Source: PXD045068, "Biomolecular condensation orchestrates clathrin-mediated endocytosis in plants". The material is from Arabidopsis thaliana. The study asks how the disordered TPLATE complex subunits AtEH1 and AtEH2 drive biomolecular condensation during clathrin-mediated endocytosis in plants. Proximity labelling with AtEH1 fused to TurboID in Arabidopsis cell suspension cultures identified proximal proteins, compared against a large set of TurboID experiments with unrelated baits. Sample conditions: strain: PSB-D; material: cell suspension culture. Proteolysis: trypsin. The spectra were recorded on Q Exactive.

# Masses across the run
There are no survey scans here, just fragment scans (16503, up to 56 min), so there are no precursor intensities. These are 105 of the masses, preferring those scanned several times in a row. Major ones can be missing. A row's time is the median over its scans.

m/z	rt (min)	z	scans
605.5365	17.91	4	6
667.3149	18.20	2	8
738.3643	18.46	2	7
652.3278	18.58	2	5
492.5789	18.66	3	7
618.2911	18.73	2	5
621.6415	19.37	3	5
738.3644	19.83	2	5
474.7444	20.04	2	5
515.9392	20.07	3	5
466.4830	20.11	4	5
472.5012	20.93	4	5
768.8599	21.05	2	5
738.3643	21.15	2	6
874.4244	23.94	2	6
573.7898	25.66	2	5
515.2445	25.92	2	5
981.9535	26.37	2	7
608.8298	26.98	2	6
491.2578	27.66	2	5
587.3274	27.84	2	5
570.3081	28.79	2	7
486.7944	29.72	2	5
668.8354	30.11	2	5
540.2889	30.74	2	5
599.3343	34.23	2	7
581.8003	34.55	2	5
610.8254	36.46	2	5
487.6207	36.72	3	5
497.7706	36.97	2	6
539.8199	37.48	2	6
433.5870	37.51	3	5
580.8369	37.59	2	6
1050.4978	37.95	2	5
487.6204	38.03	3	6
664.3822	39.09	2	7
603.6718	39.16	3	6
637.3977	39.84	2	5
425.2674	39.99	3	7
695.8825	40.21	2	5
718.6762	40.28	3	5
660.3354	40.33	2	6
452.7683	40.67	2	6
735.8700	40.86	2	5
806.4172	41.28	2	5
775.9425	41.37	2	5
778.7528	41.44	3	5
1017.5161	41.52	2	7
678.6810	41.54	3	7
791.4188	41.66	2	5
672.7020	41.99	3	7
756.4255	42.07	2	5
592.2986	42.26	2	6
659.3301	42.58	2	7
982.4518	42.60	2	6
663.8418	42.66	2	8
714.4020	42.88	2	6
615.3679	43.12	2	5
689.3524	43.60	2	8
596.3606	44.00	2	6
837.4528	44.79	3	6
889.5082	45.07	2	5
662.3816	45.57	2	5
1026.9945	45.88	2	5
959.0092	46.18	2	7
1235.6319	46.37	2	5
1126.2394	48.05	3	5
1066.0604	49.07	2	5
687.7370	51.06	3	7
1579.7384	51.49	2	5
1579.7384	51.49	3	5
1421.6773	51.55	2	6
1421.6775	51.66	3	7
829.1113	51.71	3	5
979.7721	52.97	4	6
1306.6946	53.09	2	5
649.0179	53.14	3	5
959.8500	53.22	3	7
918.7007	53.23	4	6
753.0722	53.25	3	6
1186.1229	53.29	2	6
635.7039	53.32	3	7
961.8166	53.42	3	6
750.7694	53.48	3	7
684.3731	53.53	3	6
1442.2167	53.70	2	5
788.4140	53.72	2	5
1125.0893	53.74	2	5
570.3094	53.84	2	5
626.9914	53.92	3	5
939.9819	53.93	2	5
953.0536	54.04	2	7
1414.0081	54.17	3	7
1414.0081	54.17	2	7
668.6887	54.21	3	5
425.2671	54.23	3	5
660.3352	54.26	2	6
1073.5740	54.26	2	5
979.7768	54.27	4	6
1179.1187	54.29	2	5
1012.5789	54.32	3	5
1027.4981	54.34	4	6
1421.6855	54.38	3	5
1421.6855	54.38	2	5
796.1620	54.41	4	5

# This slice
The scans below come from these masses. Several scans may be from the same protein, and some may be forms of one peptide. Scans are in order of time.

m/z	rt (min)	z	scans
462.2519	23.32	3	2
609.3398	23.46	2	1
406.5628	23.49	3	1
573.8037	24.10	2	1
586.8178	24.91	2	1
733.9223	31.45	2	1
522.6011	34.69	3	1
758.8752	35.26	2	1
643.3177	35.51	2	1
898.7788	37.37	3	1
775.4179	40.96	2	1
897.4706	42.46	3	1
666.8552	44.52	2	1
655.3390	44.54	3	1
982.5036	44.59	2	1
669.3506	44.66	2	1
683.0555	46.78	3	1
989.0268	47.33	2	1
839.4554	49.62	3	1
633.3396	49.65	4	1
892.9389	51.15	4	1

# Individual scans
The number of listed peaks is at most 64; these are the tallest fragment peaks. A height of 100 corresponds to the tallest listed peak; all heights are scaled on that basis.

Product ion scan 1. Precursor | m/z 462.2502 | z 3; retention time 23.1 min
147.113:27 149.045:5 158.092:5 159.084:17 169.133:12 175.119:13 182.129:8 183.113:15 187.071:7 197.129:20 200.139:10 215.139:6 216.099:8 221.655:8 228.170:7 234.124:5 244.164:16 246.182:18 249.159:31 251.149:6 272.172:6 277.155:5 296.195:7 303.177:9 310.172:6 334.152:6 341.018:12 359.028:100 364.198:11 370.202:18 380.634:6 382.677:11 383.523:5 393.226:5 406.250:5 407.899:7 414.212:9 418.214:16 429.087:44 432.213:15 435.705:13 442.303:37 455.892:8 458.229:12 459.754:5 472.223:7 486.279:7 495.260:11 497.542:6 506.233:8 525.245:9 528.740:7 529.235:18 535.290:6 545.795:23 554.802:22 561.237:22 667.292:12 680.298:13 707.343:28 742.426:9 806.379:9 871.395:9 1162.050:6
Fragment assignments:
- y1, 147.113
- y2, 246.182
- y4, 442.303
- y4 2+, 221.655
- y6, 742.426
- y9 2+, 554.802
- y9 3+, 370.202
- y10 3+, 407.899
- b2, 277.155
- b3, 414.212
- b6, 806.379
- b7 2+, 472.223
- y2-H2O, 228.170
- y9-H2O 2+, 545.795
- a2, 249.159
- int(PVV), 296.195
Ranked matches:
#1 YLHTQYHPVVK [very strong, 99%]
Protein: Protein NAR1 (NAR1, Q94CL6)

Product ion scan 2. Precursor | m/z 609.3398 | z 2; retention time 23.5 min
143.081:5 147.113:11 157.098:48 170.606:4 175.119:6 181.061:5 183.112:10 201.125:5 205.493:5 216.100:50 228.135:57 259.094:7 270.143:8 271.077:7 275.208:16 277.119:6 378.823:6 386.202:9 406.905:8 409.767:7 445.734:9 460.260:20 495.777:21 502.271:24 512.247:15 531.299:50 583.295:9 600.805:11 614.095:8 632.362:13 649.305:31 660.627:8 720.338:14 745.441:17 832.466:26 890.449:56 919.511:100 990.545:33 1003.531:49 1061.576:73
Fragment assignments:
- y1, 147.113
- y2, 275.208
- y5, 632.362
- y6, 745.441
- y7, 832.466
- y8, 919.511
- y8 2+, 460.260
- y9, 990.545
- y9 2+, 495.777
- y10, 1061.576
- y10 2+, 531.299
- b2, 157.098
- b3, 228.135
- b5, 386.202
- int(AA), 143.081
- int(SL-H2O), 183.112
- int(SL), 201.125
- int(EE), 259.094
Ranked matches:
#1 GVAASSLEEVKK [very strong, 99%]
Protein: Succinate--CoA ligase [ADP-forming] subunit beta, mitochondrial (At2g20420, O82662)
Probably co-isolated: SQLGLAHSYSR, charge 2, m/z 609.81; its peaks: y1 175.119, b2 216.100, y4 512.247, y5 649.305, y6 720.338, y8 890.449, y9 1003.531

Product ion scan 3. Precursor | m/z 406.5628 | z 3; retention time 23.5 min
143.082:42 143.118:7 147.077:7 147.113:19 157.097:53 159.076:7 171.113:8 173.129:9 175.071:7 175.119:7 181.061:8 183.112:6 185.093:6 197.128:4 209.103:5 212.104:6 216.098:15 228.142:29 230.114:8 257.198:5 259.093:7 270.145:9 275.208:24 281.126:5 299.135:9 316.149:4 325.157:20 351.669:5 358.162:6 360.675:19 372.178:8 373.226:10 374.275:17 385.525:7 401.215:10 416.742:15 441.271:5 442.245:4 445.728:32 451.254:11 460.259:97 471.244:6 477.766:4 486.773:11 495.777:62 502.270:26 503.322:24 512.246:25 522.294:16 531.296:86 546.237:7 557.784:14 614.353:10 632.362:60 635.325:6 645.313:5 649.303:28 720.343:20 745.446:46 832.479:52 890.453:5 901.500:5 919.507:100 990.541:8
Same neutral mass as scan 2, at another charge and at about the same time. The peaks in common include scan 2's y5, y6, y7, y8, y8 2+, y9, y9 2+ and y10 2+.
Fragment assignments:
- y1, 147.113
- y2, 275.208
- y3, 374.275
- y4, 503.322
- y5, 632.362
- y6, 745.446
- y6 2+, 373.226
- y7, 832.479
- y7 2+, 416.742
- y8, 919.507
- y8 2+, 460.259
- y9, 990.541
- y9 2+, 495.777
- y10 2+, 531.296
- b2, 157.097
- y2-H2O, 257.198
- y5-H2O, 614.353
- y8-H2O, 901.500
- y8-H2O 2+, 451.254
- y9-H2O 2+, 486.773
- y10-H2O 2+, 522.294
- int(AA), 143.082
- int(VA-CO), 143.118
- int(SS-CO), 147.077
- int(AS), 159.076
- int(VA), 171.113
- int(SS), 175.071
- int(AAS-H2O), 212.104
- int(AAS), 230.114
- int(EE), 259.093
- int(EEV), 358.162
- int(LEE), 372.178
- int(LEEV), 471.244
Ranked matches:
#1 GVAASSLEEVKK [very strong, 99%]
Protein: Succinate--CoA ligase [ADP-forming] subunit beta, mitochondrial (At2g20420, O82662)

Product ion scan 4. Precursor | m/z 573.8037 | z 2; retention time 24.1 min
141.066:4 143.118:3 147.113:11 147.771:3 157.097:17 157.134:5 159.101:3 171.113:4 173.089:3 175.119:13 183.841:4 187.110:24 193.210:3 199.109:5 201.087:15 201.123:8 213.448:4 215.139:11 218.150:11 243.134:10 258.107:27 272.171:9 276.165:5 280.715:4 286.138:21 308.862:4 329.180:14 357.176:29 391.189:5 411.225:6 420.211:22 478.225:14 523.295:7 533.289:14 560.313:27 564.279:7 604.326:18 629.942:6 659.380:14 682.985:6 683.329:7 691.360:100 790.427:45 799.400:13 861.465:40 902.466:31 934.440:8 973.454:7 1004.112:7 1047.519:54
Fragment assignments:
- y1, 147.113
- y2, 218.150
- y4, 420.211
- y5, 533.289
- y6, 604.326
- y7, 691.360
- y8, 790.427
- y9, 861.465
- y11, 1047.519
- b2, 157.097
- b3, 286.138
- b4, 357.176
- y2-NH3, 201.123
- a4, 329.180
- int(AV-CO), 143.118
- int(AV), 171.113
- int(EA), 201.087
- int(GEA), 258.107
Ranked matches:
#1 VGEAVSAISDAK [very strong, 99%]
Protein: Embryo defective 2423 (EMB2423, F4JF17)

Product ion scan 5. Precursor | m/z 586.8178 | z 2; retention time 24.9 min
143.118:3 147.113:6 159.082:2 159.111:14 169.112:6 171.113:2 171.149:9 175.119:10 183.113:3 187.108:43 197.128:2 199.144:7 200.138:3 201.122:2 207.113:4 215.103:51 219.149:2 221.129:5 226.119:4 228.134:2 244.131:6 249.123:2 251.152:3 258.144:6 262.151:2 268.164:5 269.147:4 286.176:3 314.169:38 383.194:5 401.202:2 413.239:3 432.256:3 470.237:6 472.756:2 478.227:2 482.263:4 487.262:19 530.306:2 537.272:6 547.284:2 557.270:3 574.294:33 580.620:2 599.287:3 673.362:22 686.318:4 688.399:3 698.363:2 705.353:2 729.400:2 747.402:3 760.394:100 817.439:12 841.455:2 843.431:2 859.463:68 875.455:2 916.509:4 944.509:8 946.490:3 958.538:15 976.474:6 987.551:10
Fragment assignments:
- y1, 175.119
- y2, 262.151
- y4, 487.262
- y5, 574.294
- y6, 673.362
- y7, 760.394
- y8, 859.463
- y9, 958.538
- b2, 215.103
- b3, 314.169
- b4, 413.239
- y4-NH3, 470.237
- y5-NH3, 557.270
- y8-H2O, 841.455
- b5-H2O, 482.263
- a2, 187.108
- a3, 286.176
- int(VV-CO), 171.149
- int(VV), 199.144
- int(PQ), 226.119
Ranked matches:
#1 DVVVSVSPQSR [very strong, 99%]
Protein: Protein NAR1 (NAR1, Q94CL6)

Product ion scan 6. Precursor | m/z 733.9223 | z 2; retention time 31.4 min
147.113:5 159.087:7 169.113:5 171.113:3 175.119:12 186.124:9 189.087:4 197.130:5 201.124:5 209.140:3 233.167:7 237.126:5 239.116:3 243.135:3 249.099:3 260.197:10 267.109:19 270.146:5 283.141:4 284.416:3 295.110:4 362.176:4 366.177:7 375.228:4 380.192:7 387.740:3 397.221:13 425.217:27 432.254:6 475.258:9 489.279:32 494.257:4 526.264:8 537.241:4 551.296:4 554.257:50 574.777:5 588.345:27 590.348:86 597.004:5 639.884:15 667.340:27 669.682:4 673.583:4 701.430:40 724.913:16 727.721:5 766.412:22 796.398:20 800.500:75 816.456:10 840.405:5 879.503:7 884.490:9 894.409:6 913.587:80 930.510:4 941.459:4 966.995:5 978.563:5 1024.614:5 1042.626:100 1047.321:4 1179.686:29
Fragment assignments: no assignments
Ranked matches: unassigned

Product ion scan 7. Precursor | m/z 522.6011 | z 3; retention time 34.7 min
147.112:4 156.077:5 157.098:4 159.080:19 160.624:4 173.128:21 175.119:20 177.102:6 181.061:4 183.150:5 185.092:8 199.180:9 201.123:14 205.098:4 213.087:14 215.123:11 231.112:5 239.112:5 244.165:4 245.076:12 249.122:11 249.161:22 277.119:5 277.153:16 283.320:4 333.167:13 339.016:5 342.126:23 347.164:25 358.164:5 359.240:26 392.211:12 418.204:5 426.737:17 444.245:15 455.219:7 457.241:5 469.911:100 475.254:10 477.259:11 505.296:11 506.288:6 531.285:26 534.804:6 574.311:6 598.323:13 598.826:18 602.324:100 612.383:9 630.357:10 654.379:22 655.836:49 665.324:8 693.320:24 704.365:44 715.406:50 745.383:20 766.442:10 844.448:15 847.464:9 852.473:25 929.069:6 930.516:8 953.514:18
Fragment assignments:
- y1, 175.119
- y3, 359.240
- y5, 531.285
- y6, 602.324
- y7, 715.406
- y8, 852.473
- y8 2+, 426.737
- y9, 953.514
- y9 2+, 477.259
- y11 2+, 598.323
- y12 2+, 655.836
- y13 2+, 704.365
- y13 3+, 469.911
- y4-NH3, 457.241
- int(PDE), 342.126
- int(PDELTH), 693.320
- y11 2+ 13C, 598.826
Ranked matches:
#1 ASPDELTHIAGDLAR [very strong, 99%]
Protein: Embryo defective 2423 (EMB2423, F4JF17)
Probably co-isolated: SLVDVLENR, charge 2, m/z 522.79; its peaks: b2 201.123, y3 418.204, y5 630.357, y6 745.383, y7 844.448

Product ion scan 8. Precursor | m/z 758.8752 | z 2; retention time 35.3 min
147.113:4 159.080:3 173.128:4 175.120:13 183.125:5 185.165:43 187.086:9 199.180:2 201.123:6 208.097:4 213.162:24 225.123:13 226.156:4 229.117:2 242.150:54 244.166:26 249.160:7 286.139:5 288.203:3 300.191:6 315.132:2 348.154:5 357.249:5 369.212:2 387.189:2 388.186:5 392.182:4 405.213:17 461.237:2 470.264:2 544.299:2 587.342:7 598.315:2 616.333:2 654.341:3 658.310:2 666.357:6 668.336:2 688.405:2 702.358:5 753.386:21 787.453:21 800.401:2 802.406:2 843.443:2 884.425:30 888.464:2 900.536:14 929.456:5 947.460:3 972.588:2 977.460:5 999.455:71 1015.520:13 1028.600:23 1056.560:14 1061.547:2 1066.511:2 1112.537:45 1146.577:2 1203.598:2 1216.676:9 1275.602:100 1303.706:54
Fragment assignments:
- y1, 175.120
- y2, 288.203
- y5, 666.357
- y6, 753.386
- y7, 884.425
- y8, 999.455
- y9, 1112.537
- y10, 1275.602
- b2, 242.150
- b3, 405.213
- b2-NH3, 225.123
- b3-NH3, 388.186
- int(ID-CO), 201.123
- int(ID), 229.117
- int(YID), 392.182
Ranked matches:
#1 LQYIDMSTNYIR [very strong, 99%]
Protein: RAN GTPase-activating protein 2 (RANGAP2, Q9M651)
Probably co-isolated: IVSSTGALSLTEIPK, charge 2, m/z 758.43; its peaks: y1 147.113, b2 213.162, y2 244.166, b3 300.191, y3 357.249, y5 587.342, b7 616.333, y7 787.453, y8 900.536, y10 1028.600, y12 1216.676, y13 1303.706

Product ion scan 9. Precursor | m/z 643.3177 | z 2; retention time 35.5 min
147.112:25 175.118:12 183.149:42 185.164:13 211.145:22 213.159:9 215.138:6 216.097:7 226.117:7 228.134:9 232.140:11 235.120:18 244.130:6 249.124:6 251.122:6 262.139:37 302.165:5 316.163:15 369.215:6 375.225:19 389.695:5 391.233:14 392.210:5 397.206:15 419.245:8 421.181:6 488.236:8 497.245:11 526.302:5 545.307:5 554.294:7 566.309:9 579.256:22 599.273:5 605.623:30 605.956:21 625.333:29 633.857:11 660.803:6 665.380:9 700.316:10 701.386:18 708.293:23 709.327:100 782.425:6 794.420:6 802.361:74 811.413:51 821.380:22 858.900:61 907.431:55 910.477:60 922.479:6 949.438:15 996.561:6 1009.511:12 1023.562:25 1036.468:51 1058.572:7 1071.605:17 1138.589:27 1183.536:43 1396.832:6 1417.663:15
Fragment assignments:
- y1, 175.118
- y3, 419.245
- y4, 566.309
- y5, 665.380
- y6, 794.420
- y7, 922.479
- y8, 1009.511
- a2, 249.124
Ranked matches:
#1 EFSQEVFIMR [strong, 90%]
Protein: Serine/threonine-protein kinase STY8 (STY8, O22558)
Probably co-isolated: IPIGEPHFSQLESMEGR, charge 3, m/z 642.98; its peaks: b2 211.145, y2 232.140, y5 579.256, y6 708.293, y7 821.380, y8 949.438, y9 1036.468, y10 1183.536

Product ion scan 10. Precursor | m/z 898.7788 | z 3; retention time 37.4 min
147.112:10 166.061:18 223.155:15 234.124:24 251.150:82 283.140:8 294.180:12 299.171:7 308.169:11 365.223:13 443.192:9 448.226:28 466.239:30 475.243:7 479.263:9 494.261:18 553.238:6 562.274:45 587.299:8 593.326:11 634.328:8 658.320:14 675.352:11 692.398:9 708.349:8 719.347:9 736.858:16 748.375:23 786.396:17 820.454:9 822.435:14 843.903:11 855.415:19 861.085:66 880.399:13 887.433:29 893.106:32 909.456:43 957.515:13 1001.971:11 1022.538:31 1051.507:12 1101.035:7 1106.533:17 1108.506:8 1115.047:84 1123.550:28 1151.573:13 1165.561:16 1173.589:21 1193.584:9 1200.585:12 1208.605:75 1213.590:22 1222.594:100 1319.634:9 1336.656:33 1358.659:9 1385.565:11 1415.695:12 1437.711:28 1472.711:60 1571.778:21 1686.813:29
Fragment assignments:
- y1, 147.112
- y2, 294.180
- y3, 365.223
- y4, 494.261
- y5, 593.326
- y6, 692.398
- y7, 820.454
- y8, 957.515
- y8 2+, 479.263
- y10, 1173.589
- y10 2+, 587.299
- y12, 1358.659
- y13, 1415.695
- y13 2+, 708.349
- y14, 1472.711
- y14 2+, 736.858
- y15, 1571.778
- y15 2+, 786.396
- y16, 1686.813
- y16 2+, 843.903
- y21 2+, 1115.047
- y24 2+, 1222.594
- y25 3+, 861.085
- b2, 251.150
- b3, 308.169
- b5, 466.239
- b7, 634.328
- b8, 748.375
- b9 2+, 448.226
- b11, 1123.550
- b11 2+, 562.274
- b14, 1336.656
- b20 2+, 1001.971
- b21 2+, 1051.507
- b22 2+, 1101.035
- b23 2+, 1165.561
- y24-H2O 2+, 1213.590
- b11-NH3, 1106.533
- b14-NH3, 1319.634
- a2, 223.155
- precursor-NH3 3+, 893.106
- int(PAN), 283.140
- int(PANFLD), 658.320
Ranked matches:
#1 LHGGTPANFLDVGGNASEHQVVEAFK [very strong, 99%]
Protein: Succinate--CoA ligase [ADP-forming] subunit beta, mitochondrial (At2g20420, O82662)
Probably co-isolated: GSGSATQGEISFISWNR, charge 2, m/z 898.93; its peaks: y3 475.243, y5 675.352, y7 909.456, y8 1022.538, y10 1208.605, y12 1437.711

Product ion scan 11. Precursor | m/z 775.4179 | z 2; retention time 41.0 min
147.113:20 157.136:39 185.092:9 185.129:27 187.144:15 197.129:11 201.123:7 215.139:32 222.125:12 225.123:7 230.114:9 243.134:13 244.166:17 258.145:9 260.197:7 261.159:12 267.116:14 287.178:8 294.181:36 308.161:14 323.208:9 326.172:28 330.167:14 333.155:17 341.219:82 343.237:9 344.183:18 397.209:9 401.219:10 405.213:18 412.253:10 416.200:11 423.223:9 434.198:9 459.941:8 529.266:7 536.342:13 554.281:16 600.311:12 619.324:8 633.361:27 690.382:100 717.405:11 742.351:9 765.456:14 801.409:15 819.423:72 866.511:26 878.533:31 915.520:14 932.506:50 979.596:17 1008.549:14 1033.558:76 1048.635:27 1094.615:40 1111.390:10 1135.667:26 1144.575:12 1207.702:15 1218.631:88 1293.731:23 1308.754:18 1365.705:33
Fragment assignments:
- y1, 147.113
- y2, 294.181
- y3, 423.223
- y5, 633.361
- y6, 690.382
- y7, 819.423
- y8, 932.506
- y9, 1033.558
- y11, 1218.631
- y12, 1365.705
- b2, 185.129
- y3-H2O, 405.213
- y7-H2O, 801.409
- b6-H2O, 600.311
- int(TI-CO), 187.144
- int(TI-H2O), 197.129
- int(TI), 215.139
- int(QT), 230.114
- int(LF), 261.159
- int(FGQ), 333.155
- int(IEGP), 397.209
Ranked matches:
#1 ALFGQTIEGPLEFK [very strong, 99%]
Protein: Protein NAR1 (NAR1, Q94CL6)
Probably co-isolated: ELTLDIQNVIAPPK, charge 2, m/z 775.94; its peaks: b2 243.134, y2 244.166, y3 341.219, b3 344.183, y4 412.253, y8 866.511, y9 979.596, y10 1094.615, y11 1207.702, y12 1308.754

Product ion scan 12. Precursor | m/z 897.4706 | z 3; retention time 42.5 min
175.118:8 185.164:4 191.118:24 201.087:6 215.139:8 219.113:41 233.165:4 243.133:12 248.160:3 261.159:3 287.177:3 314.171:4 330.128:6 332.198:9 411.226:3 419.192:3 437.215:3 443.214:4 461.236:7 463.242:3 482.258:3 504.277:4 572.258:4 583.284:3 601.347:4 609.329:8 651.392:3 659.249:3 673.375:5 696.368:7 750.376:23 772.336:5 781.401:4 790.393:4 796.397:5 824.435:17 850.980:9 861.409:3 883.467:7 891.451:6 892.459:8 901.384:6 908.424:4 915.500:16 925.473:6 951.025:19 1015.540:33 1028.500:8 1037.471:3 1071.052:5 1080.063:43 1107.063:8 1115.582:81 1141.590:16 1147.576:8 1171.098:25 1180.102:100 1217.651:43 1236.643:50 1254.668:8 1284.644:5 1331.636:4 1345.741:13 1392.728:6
Fragment assignments:
- y2, 248.160
- y3, 411.226
- y4, 482.258
- y7, 750.376
- y11, 1217.651
- y11 2+, 609.329
- y12, 1345.741
- y12 2+, 673.375
- y15 2+, 850.980
- y16 2+, 915.500
- y17 2+, 951.025
- y18 2+, 1015.540
- y19 2+, 1080.063
- y20 2+, 1115.582
- y21 2+, 1180.102
- y22 2+, 1236.643
- b2, 219.113
- b3, 332.198
- b4, 461.236
- y19-H2O 2+, 1071.052
- y20-NH3 2+, 1107.063
- y21-H2O 2+, 1171.098
- a2, 191.118
- int(EA), 201.087
- int(IE-CO), 215.139
- int(FI-CO), 233.165
- int(IE), 243.133
- int(FI), 261.159
- int(IEA), 314.171
- int(EAE), 330.128
- int(IEAE), 443.214
Ranked matches:
#1 AFIEAEEAEELLKPLKEPGNAYTK [very strong, 99%]
Protein: RAN GTPase-activating protein 2 (RANGAP2, Q9M651)

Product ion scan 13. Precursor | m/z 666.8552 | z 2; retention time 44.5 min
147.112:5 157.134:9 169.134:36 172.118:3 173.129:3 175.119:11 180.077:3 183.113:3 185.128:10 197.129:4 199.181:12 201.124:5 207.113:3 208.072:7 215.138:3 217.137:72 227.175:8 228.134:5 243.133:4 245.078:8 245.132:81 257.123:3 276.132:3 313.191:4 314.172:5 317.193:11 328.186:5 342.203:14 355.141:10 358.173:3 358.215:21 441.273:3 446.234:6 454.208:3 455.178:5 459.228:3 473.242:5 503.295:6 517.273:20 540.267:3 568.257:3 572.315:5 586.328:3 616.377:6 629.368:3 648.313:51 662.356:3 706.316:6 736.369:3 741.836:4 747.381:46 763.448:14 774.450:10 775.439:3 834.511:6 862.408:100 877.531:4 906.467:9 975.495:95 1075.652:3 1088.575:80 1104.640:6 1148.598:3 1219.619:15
Fragment assignments:
- y1, 175.119
- y3, 317.193
- y4, 446.234
- y5, 517.273
- y6, 648.313
- y7, 747.381
- y8, 862.408
- y9, 975.495
- y10, 1088.575
- y11, 1219.619
- b2, 245.132
- b3, 358.215
- b5, 586.328
- a2, 217.137
- int(IL-CO), 199.181
- int(IL), 227.175
- int(LDV), 328.186
- int(ILD), 342.203
- int(ILDV), 441.273
- int(LDVM), 459.228
- int(MILD), 473.242
Ranked matches:
#1 IMILDVMAEAAR [very strong, 99%]
Protein: Embryo defective 2423 (EMB2423, F4JF17)

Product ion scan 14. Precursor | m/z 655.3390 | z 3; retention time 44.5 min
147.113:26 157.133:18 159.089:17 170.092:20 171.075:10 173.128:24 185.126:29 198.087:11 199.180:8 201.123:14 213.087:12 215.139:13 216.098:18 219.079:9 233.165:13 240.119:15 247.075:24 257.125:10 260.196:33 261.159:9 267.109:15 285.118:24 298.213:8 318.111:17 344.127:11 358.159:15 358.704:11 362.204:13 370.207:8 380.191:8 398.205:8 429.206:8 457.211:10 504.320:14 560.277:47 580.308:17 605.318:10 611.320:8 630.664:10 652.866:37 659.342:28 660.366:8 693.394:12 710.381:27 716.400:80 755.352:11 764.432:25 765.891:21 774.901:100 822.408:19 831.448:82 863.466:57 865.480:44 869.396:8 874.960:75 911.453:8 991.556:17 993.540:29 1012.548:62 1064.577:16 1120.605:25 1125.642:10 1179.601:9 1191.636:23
Fragment assignments:
- y1, 147.113
- y2, 260.196
- y4, 504.320
- y6, 716.400
- y6 2+, 358.704
- y7, 863.466
- y8, 991.556
- y9, 1120.605
- y10, 1191.636
- y11 2+, 652.866
- y12 2+, 710.381
- y13 2+, 774.901
- y14 2+, 831.448
- y15 2+, 874.960
- b3, 216.098
- y13-H2O 2+, 765.891
- b3-H2O, 198.087
- b4-H2O, 285.118
- b5-H2O, 398.205
- b8-H2O, 755.352
- int(LA-CO), 157.133
- int(SI-CO), 173.128
- int(LA), 185.126
- int(SI), 201.123
- int(PD), 213.087
- int(DM-CO), 219.079
- int(DM), 247.075
- int(PDM), 344.127
- int(IED), 358.159
- int(PDMI), 457.211
Ranked matches:
#1 GGTSIEDLAEKFPDMIIK [very strong, 99%]
Protein: Succinate--CoA ligase [ADP-forming] subunit beta, mitochondrial (At2g20420, O82662)

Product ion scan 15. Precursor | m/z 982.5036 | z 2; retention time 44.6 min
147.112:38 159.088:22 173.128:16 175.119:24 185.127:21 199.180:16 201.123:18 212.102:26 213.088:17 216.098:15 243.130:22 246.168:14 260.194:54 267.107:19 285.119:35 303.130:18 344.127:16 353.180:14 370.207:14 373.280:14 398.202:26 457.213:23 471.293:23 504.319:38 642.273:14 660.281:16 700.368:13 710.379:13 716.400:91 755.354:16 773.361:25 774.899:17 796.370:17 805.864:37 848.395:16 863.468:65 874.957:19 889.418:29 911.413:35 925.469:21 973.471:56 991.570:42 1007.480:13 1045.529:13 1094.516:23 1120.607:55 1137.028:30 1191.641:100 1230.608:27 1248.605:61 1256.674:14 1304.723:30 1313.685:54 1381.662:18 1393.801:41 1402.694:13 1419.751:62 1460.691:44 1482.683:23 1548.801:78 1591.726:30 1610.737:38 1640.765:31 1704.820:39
Same neutral mass as scan 14, at another charge and at about the same time. Shared peaks include that scan's y6, y7, y8, y9, y10, y12 2+, y13 2+ and y15 2+.
Fragment assignments:
- y1, 147.112
- y2, 260.194
- y3, 373.280
- y4, 504.319
- y6, 716.400
- y7, 863.468
- y8, 991.570
- y9, 1120.607
- y10, 1191.641
- y11, 1304.723
- y12, 1419.751
- y12 2+, 710.379
- y13, 1548.801
- y13 2+, 774.899
- y15 2+, 874.957
- b3, 216.098
- b4, 303.130
- b7, 660.281
- b8, 773.361
- b12, 1248.605
- b14, 1460.691
- b15, 1591.726
- b15 2+, 796.370
- b16, 1704.820
- b4-H2O, 285.119
- b5-H2O, 398.202
- b7-H2O, 642.273
- b8-H2O, 755.354
- b12-H2O, 1230.608
- int(SI-CO), 173.128
- int(LA), 185.127
- int(SI), 201.123
- int(PD), 213.088
- int(PDM), 344.127
- int(PDMI), 457.213
Ranked matches:
#1 GGTSIEDLAEKFPDMIIK [very strong, 99%]
Protein: Succinate--CoA ligase [ADP-forming] subunit beta, mitochondrial (At2g20420, O82662)

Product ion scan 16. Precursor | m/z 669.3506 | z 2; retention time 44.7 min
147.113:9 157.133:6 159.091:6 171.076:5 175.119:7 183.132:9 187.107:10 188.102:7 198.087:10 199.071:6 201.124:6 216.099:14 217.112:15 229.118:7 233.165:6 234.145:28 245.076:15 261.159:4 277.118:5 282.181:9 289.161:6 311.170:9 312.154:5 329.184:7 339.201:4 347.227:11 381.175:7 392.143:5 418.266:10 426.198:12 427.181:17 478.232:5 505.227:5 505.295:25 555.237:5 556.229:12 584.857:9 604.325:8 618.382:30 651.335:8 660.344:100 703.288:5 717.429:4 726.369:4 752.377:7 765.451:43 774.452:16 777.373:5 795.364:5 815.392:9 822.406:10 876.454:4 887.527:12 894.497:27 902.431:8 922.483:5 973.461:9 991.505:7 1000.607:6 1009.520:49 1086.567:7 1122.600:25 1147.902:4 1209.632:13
Fragment assignments:
- y1, 147.113
- y2, 234.145
- y3, 347.227
- y4, 418.266
- y5, 505.295
- y6, 618.382
- y7, 765.451
- y8, 894.497
- y9, 1009.520
- y10, 1122.600
- y11, 1209.632
- b2, 216.099
- b3, 329.184
- y9-H2O, 991.505
- b2-H2O, 198.087
- b2-NH3, 199.071
- b3-H2O, 311.170
- b3-NH3, 312.154
- b4-H2O, 426.198
- b4-NH3, 427.181
- b5-H2O, 555.237
- b5-NH3, 556.229
- b6-NH3, 703.288
- b7-H2O, 815.392
- b8-H2O, 902.431
- b9-H2O, 973.461
- a2, 188.102
- precursor-H2O 2+, 660.344
- int(SL), 201.124
- int(LD), 229.118
- int(FL-CO), 233.165
- int(DE), 245.076
- int(FL), 261.159
- int(EF), 277.118
- int(DEF), 392.143
- int(LDEF), 505.227
Ranked matches:
#1 QSLDEFLSALSK [very strong, 99%]
Protein: Protein NAR1 (NAR1, Q94CL6)

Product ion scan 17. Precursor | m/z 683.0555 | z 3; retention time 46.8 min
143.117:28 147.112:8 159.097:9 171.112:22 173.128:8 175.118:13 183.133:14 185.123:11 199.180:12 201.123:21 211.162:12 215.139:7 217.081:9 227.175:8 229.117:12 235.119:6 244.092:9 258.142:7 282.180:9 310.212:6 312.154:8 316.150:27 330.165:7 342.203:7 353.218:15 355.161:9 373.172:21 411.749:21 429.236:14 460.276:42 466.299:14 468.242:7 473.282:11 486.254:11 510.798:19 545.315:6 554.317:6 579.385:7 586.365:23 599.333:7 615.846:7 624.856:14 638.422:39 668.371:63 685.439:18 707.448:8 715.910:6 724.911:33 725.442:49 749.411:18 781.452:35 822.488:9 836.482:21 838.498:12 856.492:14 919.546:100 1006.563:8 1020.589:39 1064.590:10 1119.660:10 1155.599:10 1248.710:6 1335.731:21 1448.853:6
Fragment assignments:
- y1, 175.118
- y4, 473.282
- y5, 586.365
- y6, 685.439
- y7, 822.488
- y7 2+, 411.749
- y8, 919.546
- y8 2+, 460.276
- y9, 1020.589
- y9 2+, 510.798
- y10, 1119.660
- y11, 1248.710
- y11 2+, 624.856
- y12, 1335.731
- y12 2+, 668.371
- y13 2+, 724.911
- y14 2+, 781.452
- b2, 171.112
- b3, 258.142
- b4, 373.172
- b5, 486.254
- b6, 599.333
- y11-H2O 2+, 615.846
- y13-H2O 2+, 715.910
- b4-H2O, 355.161
- b5-H2O, 468.242
- a2, 143.117
- int(LS-CO), 173.128
- int(LL-CO), 199.180
- int(LS), 201.123
- int(SE), 217.081
- int(LL), 227.175
- int(DL), 229.117
- int(PH), 235.119
- int(LSE-H2O), 312.154
- int(LSD), 316.150
- int(LSE), 330.165
- int(DLL), 342.203
- int(LSDL), 429.236
Ranked matches:
#1 GLSDLLLSEVTPHVLAQVR [very strong, 99%]
Protein: Embryo defective 2423 (EMB2423, F4JF17)

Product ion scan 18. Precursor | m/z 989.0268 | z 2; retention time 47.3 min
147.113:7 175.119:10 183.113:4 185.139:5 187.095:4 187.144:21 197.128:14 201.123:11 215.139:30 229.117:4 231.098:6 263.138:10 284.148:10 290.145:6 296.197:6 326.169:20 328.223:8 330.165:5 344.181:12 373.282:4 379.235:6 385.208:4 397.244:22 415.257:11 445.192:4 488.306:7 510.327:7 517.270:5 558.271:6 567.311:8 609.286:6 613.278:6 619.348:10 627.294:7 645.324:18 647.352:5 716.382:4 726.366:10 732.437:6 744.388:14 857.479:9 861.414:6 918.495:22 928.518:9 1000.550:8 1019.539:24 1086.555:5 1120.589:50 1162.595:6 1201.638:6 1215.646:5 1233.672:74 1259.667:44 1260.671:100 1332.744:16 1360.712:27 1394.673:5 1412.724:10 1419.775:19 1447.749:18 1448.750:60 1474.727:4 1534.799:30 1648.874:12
Fragment assignments:
- y1, 147.113
- y3, 373.282
- y4, 488.306
- y5, 619.348
- y6, 732.437
- y8, 918.495
- y9, 1019.539
- y10, 1120.589
- y11, 1233.672
- y12, 1332.744
- y13, 1419.775
- y14, 1534.799
- b2, 215.139
- b3, 344.181
- b5, 558.271
- b2-H2O, 197.128
- b3-H2O, 326.169
- b6-H2O, 627.294
- b7-H2O, 726.366
- a2, 187.144
- int(EV-CO), 201.123
- int(EV), 229.117
- int(TE), 231.098
- int(TEV), 330.165
- int(TEVD), 445.192
Ranked matches:
#1 LTEVDSVLTTGEIMDLIK [very strong, 99%]
Protein: Protein NAR1 (NAR1, Q94CL6)
Probably co-isolated: TILSISTPYAALVGALNDR, charge 2, m/z 988.04; its peaks: y1 175.119, y2 290.145, b3 328.223, b4 415.257, y4 517.270, y8 857.479, y9 928.518, y12 1259.667, y13 1360.712, y14 1447.749

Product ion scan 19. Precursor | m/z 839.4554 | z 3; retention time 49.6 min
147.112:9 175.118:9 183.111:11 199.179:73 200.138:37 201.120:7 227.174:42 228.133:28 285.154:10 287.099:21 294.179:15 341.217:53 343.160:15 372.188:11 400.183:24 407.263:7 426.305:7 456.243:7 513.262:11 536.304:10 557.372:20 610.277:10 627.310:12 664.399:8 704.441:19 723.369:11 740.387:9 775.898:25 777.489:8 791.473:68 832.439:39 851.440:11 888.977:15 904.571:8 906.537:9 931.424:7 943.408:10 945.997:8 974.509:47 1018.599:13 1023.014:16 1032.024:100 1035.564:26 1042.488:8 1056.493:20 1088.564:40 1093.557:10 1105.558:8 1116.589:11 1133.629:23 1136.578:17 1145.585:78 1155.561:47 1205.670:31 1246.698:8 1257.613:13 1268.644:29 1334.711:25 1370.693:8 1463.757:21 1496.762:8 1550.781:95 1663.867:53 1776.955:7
Fragment assignments:
- y1, 147.112
- y2, 294.179
- y3, 407.263
- y4, 536.304
- y5, 664.399
- y6, 777.489
- y8, 1035.564
- y10, 1205.670
- y11, 1334.711
- y12, 1463.757
- y13, 1550.781
- y13 2+, 775.898
- y14, 1663.867
- y14 2+, 832.439
- y15, 1776.955
- y15 2+, 888.977
- y16 2+, 945.997
- y17 2+, 974.509
- y18 2+, 1032.024
- y19 2+, 1088.564
- y20 2+, 1145.585
- b2, 227.174
- b3, 341.217
- b7, 740.387
- y18-H2O 2+, 1023.014
- y20-H2O 2+, 1136.578
- b7-NH3, 723.369
- a2, 199.179
- int(LN-CO), 200.138
- int(LN), 228.133
- int(GNI), 285.154
- int(DGN), 287.099
- int(NID), 343.160
- int(NIDG), 400.183
- int(LNID), 456.243
Ranked matches:
#1 LLNIDGNIISEEGIEELKEIFK [very strong, 99%]
Protein: RAN GTPase-activating protein 2 (RANGAP2, Q9M651)

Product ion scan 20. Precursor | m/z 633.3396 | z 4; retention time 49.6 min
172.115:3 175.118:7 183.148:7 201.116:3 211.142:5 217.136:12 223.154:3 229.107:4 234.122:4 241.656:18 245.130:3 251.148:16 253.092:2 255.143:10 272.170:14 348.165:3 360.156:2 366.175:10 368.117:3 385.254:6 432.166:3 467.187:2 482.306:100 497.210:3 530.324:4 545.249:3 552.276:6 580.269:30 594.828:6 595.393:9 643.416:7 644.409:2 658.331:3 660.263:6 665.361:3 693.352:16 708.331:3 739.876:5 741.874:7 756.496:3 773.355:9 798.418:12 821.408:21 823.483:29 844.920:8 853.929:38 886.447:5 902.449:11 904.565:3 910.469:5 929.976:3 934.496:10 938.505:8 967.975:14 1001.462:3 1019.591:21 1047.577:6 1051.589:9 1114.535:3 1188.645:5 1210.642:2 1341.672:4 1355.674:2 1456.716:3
Fragment assignments:
- y1, 175.118
- y2, 272.170
- y3, 385.254
- y4, 482.306
- y4 2+, 241.656
- y5, 595.393
- y7, 823.483
- y8, 938.505
- y9, 1051.589
- y10, 1188.645
- y10 2+, 594.828
- y12 2+, 741.874
- y13 2+, 798.418
- b2, 251.148
- b3, 366.175
- b5, 580.269
- b6, 693.352
- b7, 821.408
- b8, 934.496
- b9, 1047.577
- b10, 1210.642
- b11, 1341.672
- b12 2+, 739.876
- b14 2+, 853.929
- b15 2+, 902.449
- b16 2+, 967.975
- y2-NH3, 255.143
- y15-NH3 2+, 910.469
- b3-H2O, 348.165
- b14-H2O 2+, 844.920
- a2, 223.154
- a5, 552.276
- a6, 665.361
- int(LP-CO), 183.148
- int(LP), 211.142
- int(ML-CO), 217.136
- int(ML), 245.130
- int(HD), 253.092
- int(HDD), 368.117
- int(YMH), 432.166
- int(HDDV), 467.187
- int(LYMH), 545.249
Ranked matches:
#1 LHDDVLQILYMHLDPMLPLPR isolated at M+1 [very strong, 99%]
Protein: hypothetical protein (AT9943_LOCUS4624, A0A7G2E6E4)

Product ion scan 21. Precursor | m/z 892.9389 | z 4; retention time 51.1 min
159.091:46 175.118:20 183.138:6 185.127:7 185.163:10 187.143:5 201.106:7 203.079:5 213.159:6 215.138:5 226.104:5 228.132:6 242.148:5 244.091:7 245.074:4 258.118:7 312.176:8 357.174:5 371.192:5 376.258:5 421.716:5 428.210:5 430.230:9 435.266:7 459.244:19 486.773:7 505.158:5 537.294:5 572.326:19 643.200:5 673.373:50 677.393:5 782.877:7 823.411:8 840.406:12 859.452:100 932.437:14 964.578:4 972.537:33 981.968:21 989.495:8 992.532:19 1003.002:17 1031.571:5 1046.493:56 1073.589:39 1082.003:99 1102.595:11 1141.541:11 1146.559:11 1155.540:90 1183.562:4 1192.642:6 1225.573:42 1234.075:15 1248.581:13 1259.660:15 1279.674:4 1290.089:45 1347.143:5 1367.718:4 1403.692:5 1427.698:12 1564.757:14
Fragment assignments:
- y1, 175.118
- y2, 312.176
- y3, 459.244
- y4, 572.326
- y5, 673.373
- y6, 859.452
- y6 2+, 430.230
- y7, 972.537
- y7 2+, 486.773
- y8, 1073.589
- y8 2+, 537.294
- y9, 1259.660
- y16 2+, 1003.002
- y28 3+, 1146.559
- b7, 823.411
- b12, 1427.698
- b13, 1564.757
- b13 2+, 782.877
- b16 2+, 932.437
- b17 2+, 981.968
- b18 2+, 1046.493
- b19 2+, 1082.003
- b20 2+, 1155.540
- b21 2+, 1248.581
- y6-NH3 2+, 421.716
- b22-H2O 2+, 1290.089
- b23-NH3 2+, 1347.143
- int(TI-CO), 187.143
- int(TI), 215.138
- int(QL), 242.148
- int(EQL), 371.192
- imm(W), 159.091
Ranked matches:
#1 MAEQLLHQLYAEHPSDVEAFWTIWTLFHR [very strong, 99%]
Protein: Embryo defective 2423 (EMB2423, F4JF17)

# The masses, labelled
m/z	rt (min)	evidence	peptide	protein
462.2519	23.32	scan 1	YLHTQYHPVVK	NAR1
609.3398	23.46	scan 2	GVAASSLEEVKK	At2g20420
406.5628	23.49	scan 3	GVAASSLEEVKK	At2g20420
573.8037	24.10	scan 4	VGEAVSAISDAK	Embryo defective 2423 (F4JF17)
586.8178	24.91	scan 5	DVVVSVSPQSR	NAR1
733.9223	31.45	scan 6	no label	-
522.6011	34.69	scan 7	ASPDELTHIAGDLAR	Embryo defective 2423 (F4JF17)
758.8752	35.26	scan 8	LQYIDMSTNYIR	RANGAP2
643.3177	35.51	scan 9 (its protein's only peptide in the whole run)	EFSQEVFIMR	STY8 (rests on one peptide)
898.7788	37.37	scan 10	LHGGTPANFLDVGGNASEHQVVEAFK	At2g20420
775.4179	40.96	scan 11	ALFGQTIEGPLEFK	NAR1
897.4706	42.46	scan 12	AFIEAEEAEELLKPLKEPGNAYTK	RANGAP2
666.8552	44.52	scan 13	IMILDVMAEAAR	Embryo defective 2423 (F4JF17)
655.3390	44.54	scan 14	GGTSIEDLAEKFPDMIIK	At2g20420
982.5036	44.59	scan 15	GGTSIEDLAEKFPDMIIK	At2g20420
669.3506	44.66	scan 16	QSLDEFLSALSK	NAR1
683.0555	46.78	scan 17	GLSDLLLSEVTPHVLAQVR	Embryo defective 2423 (F4JF17)
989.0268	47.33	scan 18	LTEVDSVLTTGEIMDLIK	NAR1
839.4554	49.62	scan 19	LLNIDGNIISEEGIEELKEIFK	RANGAP2
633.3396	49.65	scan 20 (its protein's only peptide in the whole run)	LHDDVLQILYMHLDPMLPLPR isolated at M+1	hypothetical protein (A0A7G2E6E4) (rests on one peptide)
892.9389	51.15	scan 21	MAEQLLHQLYAEHPSDVEAFWTIWTLFHR	Embryo defective 2423 (F4JF17)

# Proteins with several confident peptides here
- Scans 1, 5, 11, 16 and 18: 5 peptides of Protein NAR1 (NAR1, Q94CL6). These scans cover residues 79-90, 93-103, 259-276, 324-337 and 455-465 of its 474 residues.
- Scans 2, 3, 10, 14 and 15: 3 peptides of Succinate--CoA ligase [ADP-forming] subunit beta, mitochondrial (At2g20420, O82662). These scans cover residues 48-59, 163-180 and 312-337 of its 421 residues.
- Scans 4, 7, 13, 17 and 21: 5 peptides of Embryo defective 2423 (EMB2423, F4JF17). These scans cover residues 19-30, 263-281, 321-349, 662-676 and 733-744 of its 1027 residues.
- Scans 8, 12 and 19: 3 peptides of RAN GTPase-activating protein 2 (RANGAP2, Q9M651). These scans cover residues 133-156, 442-453 and 472-493 of its 545 residues.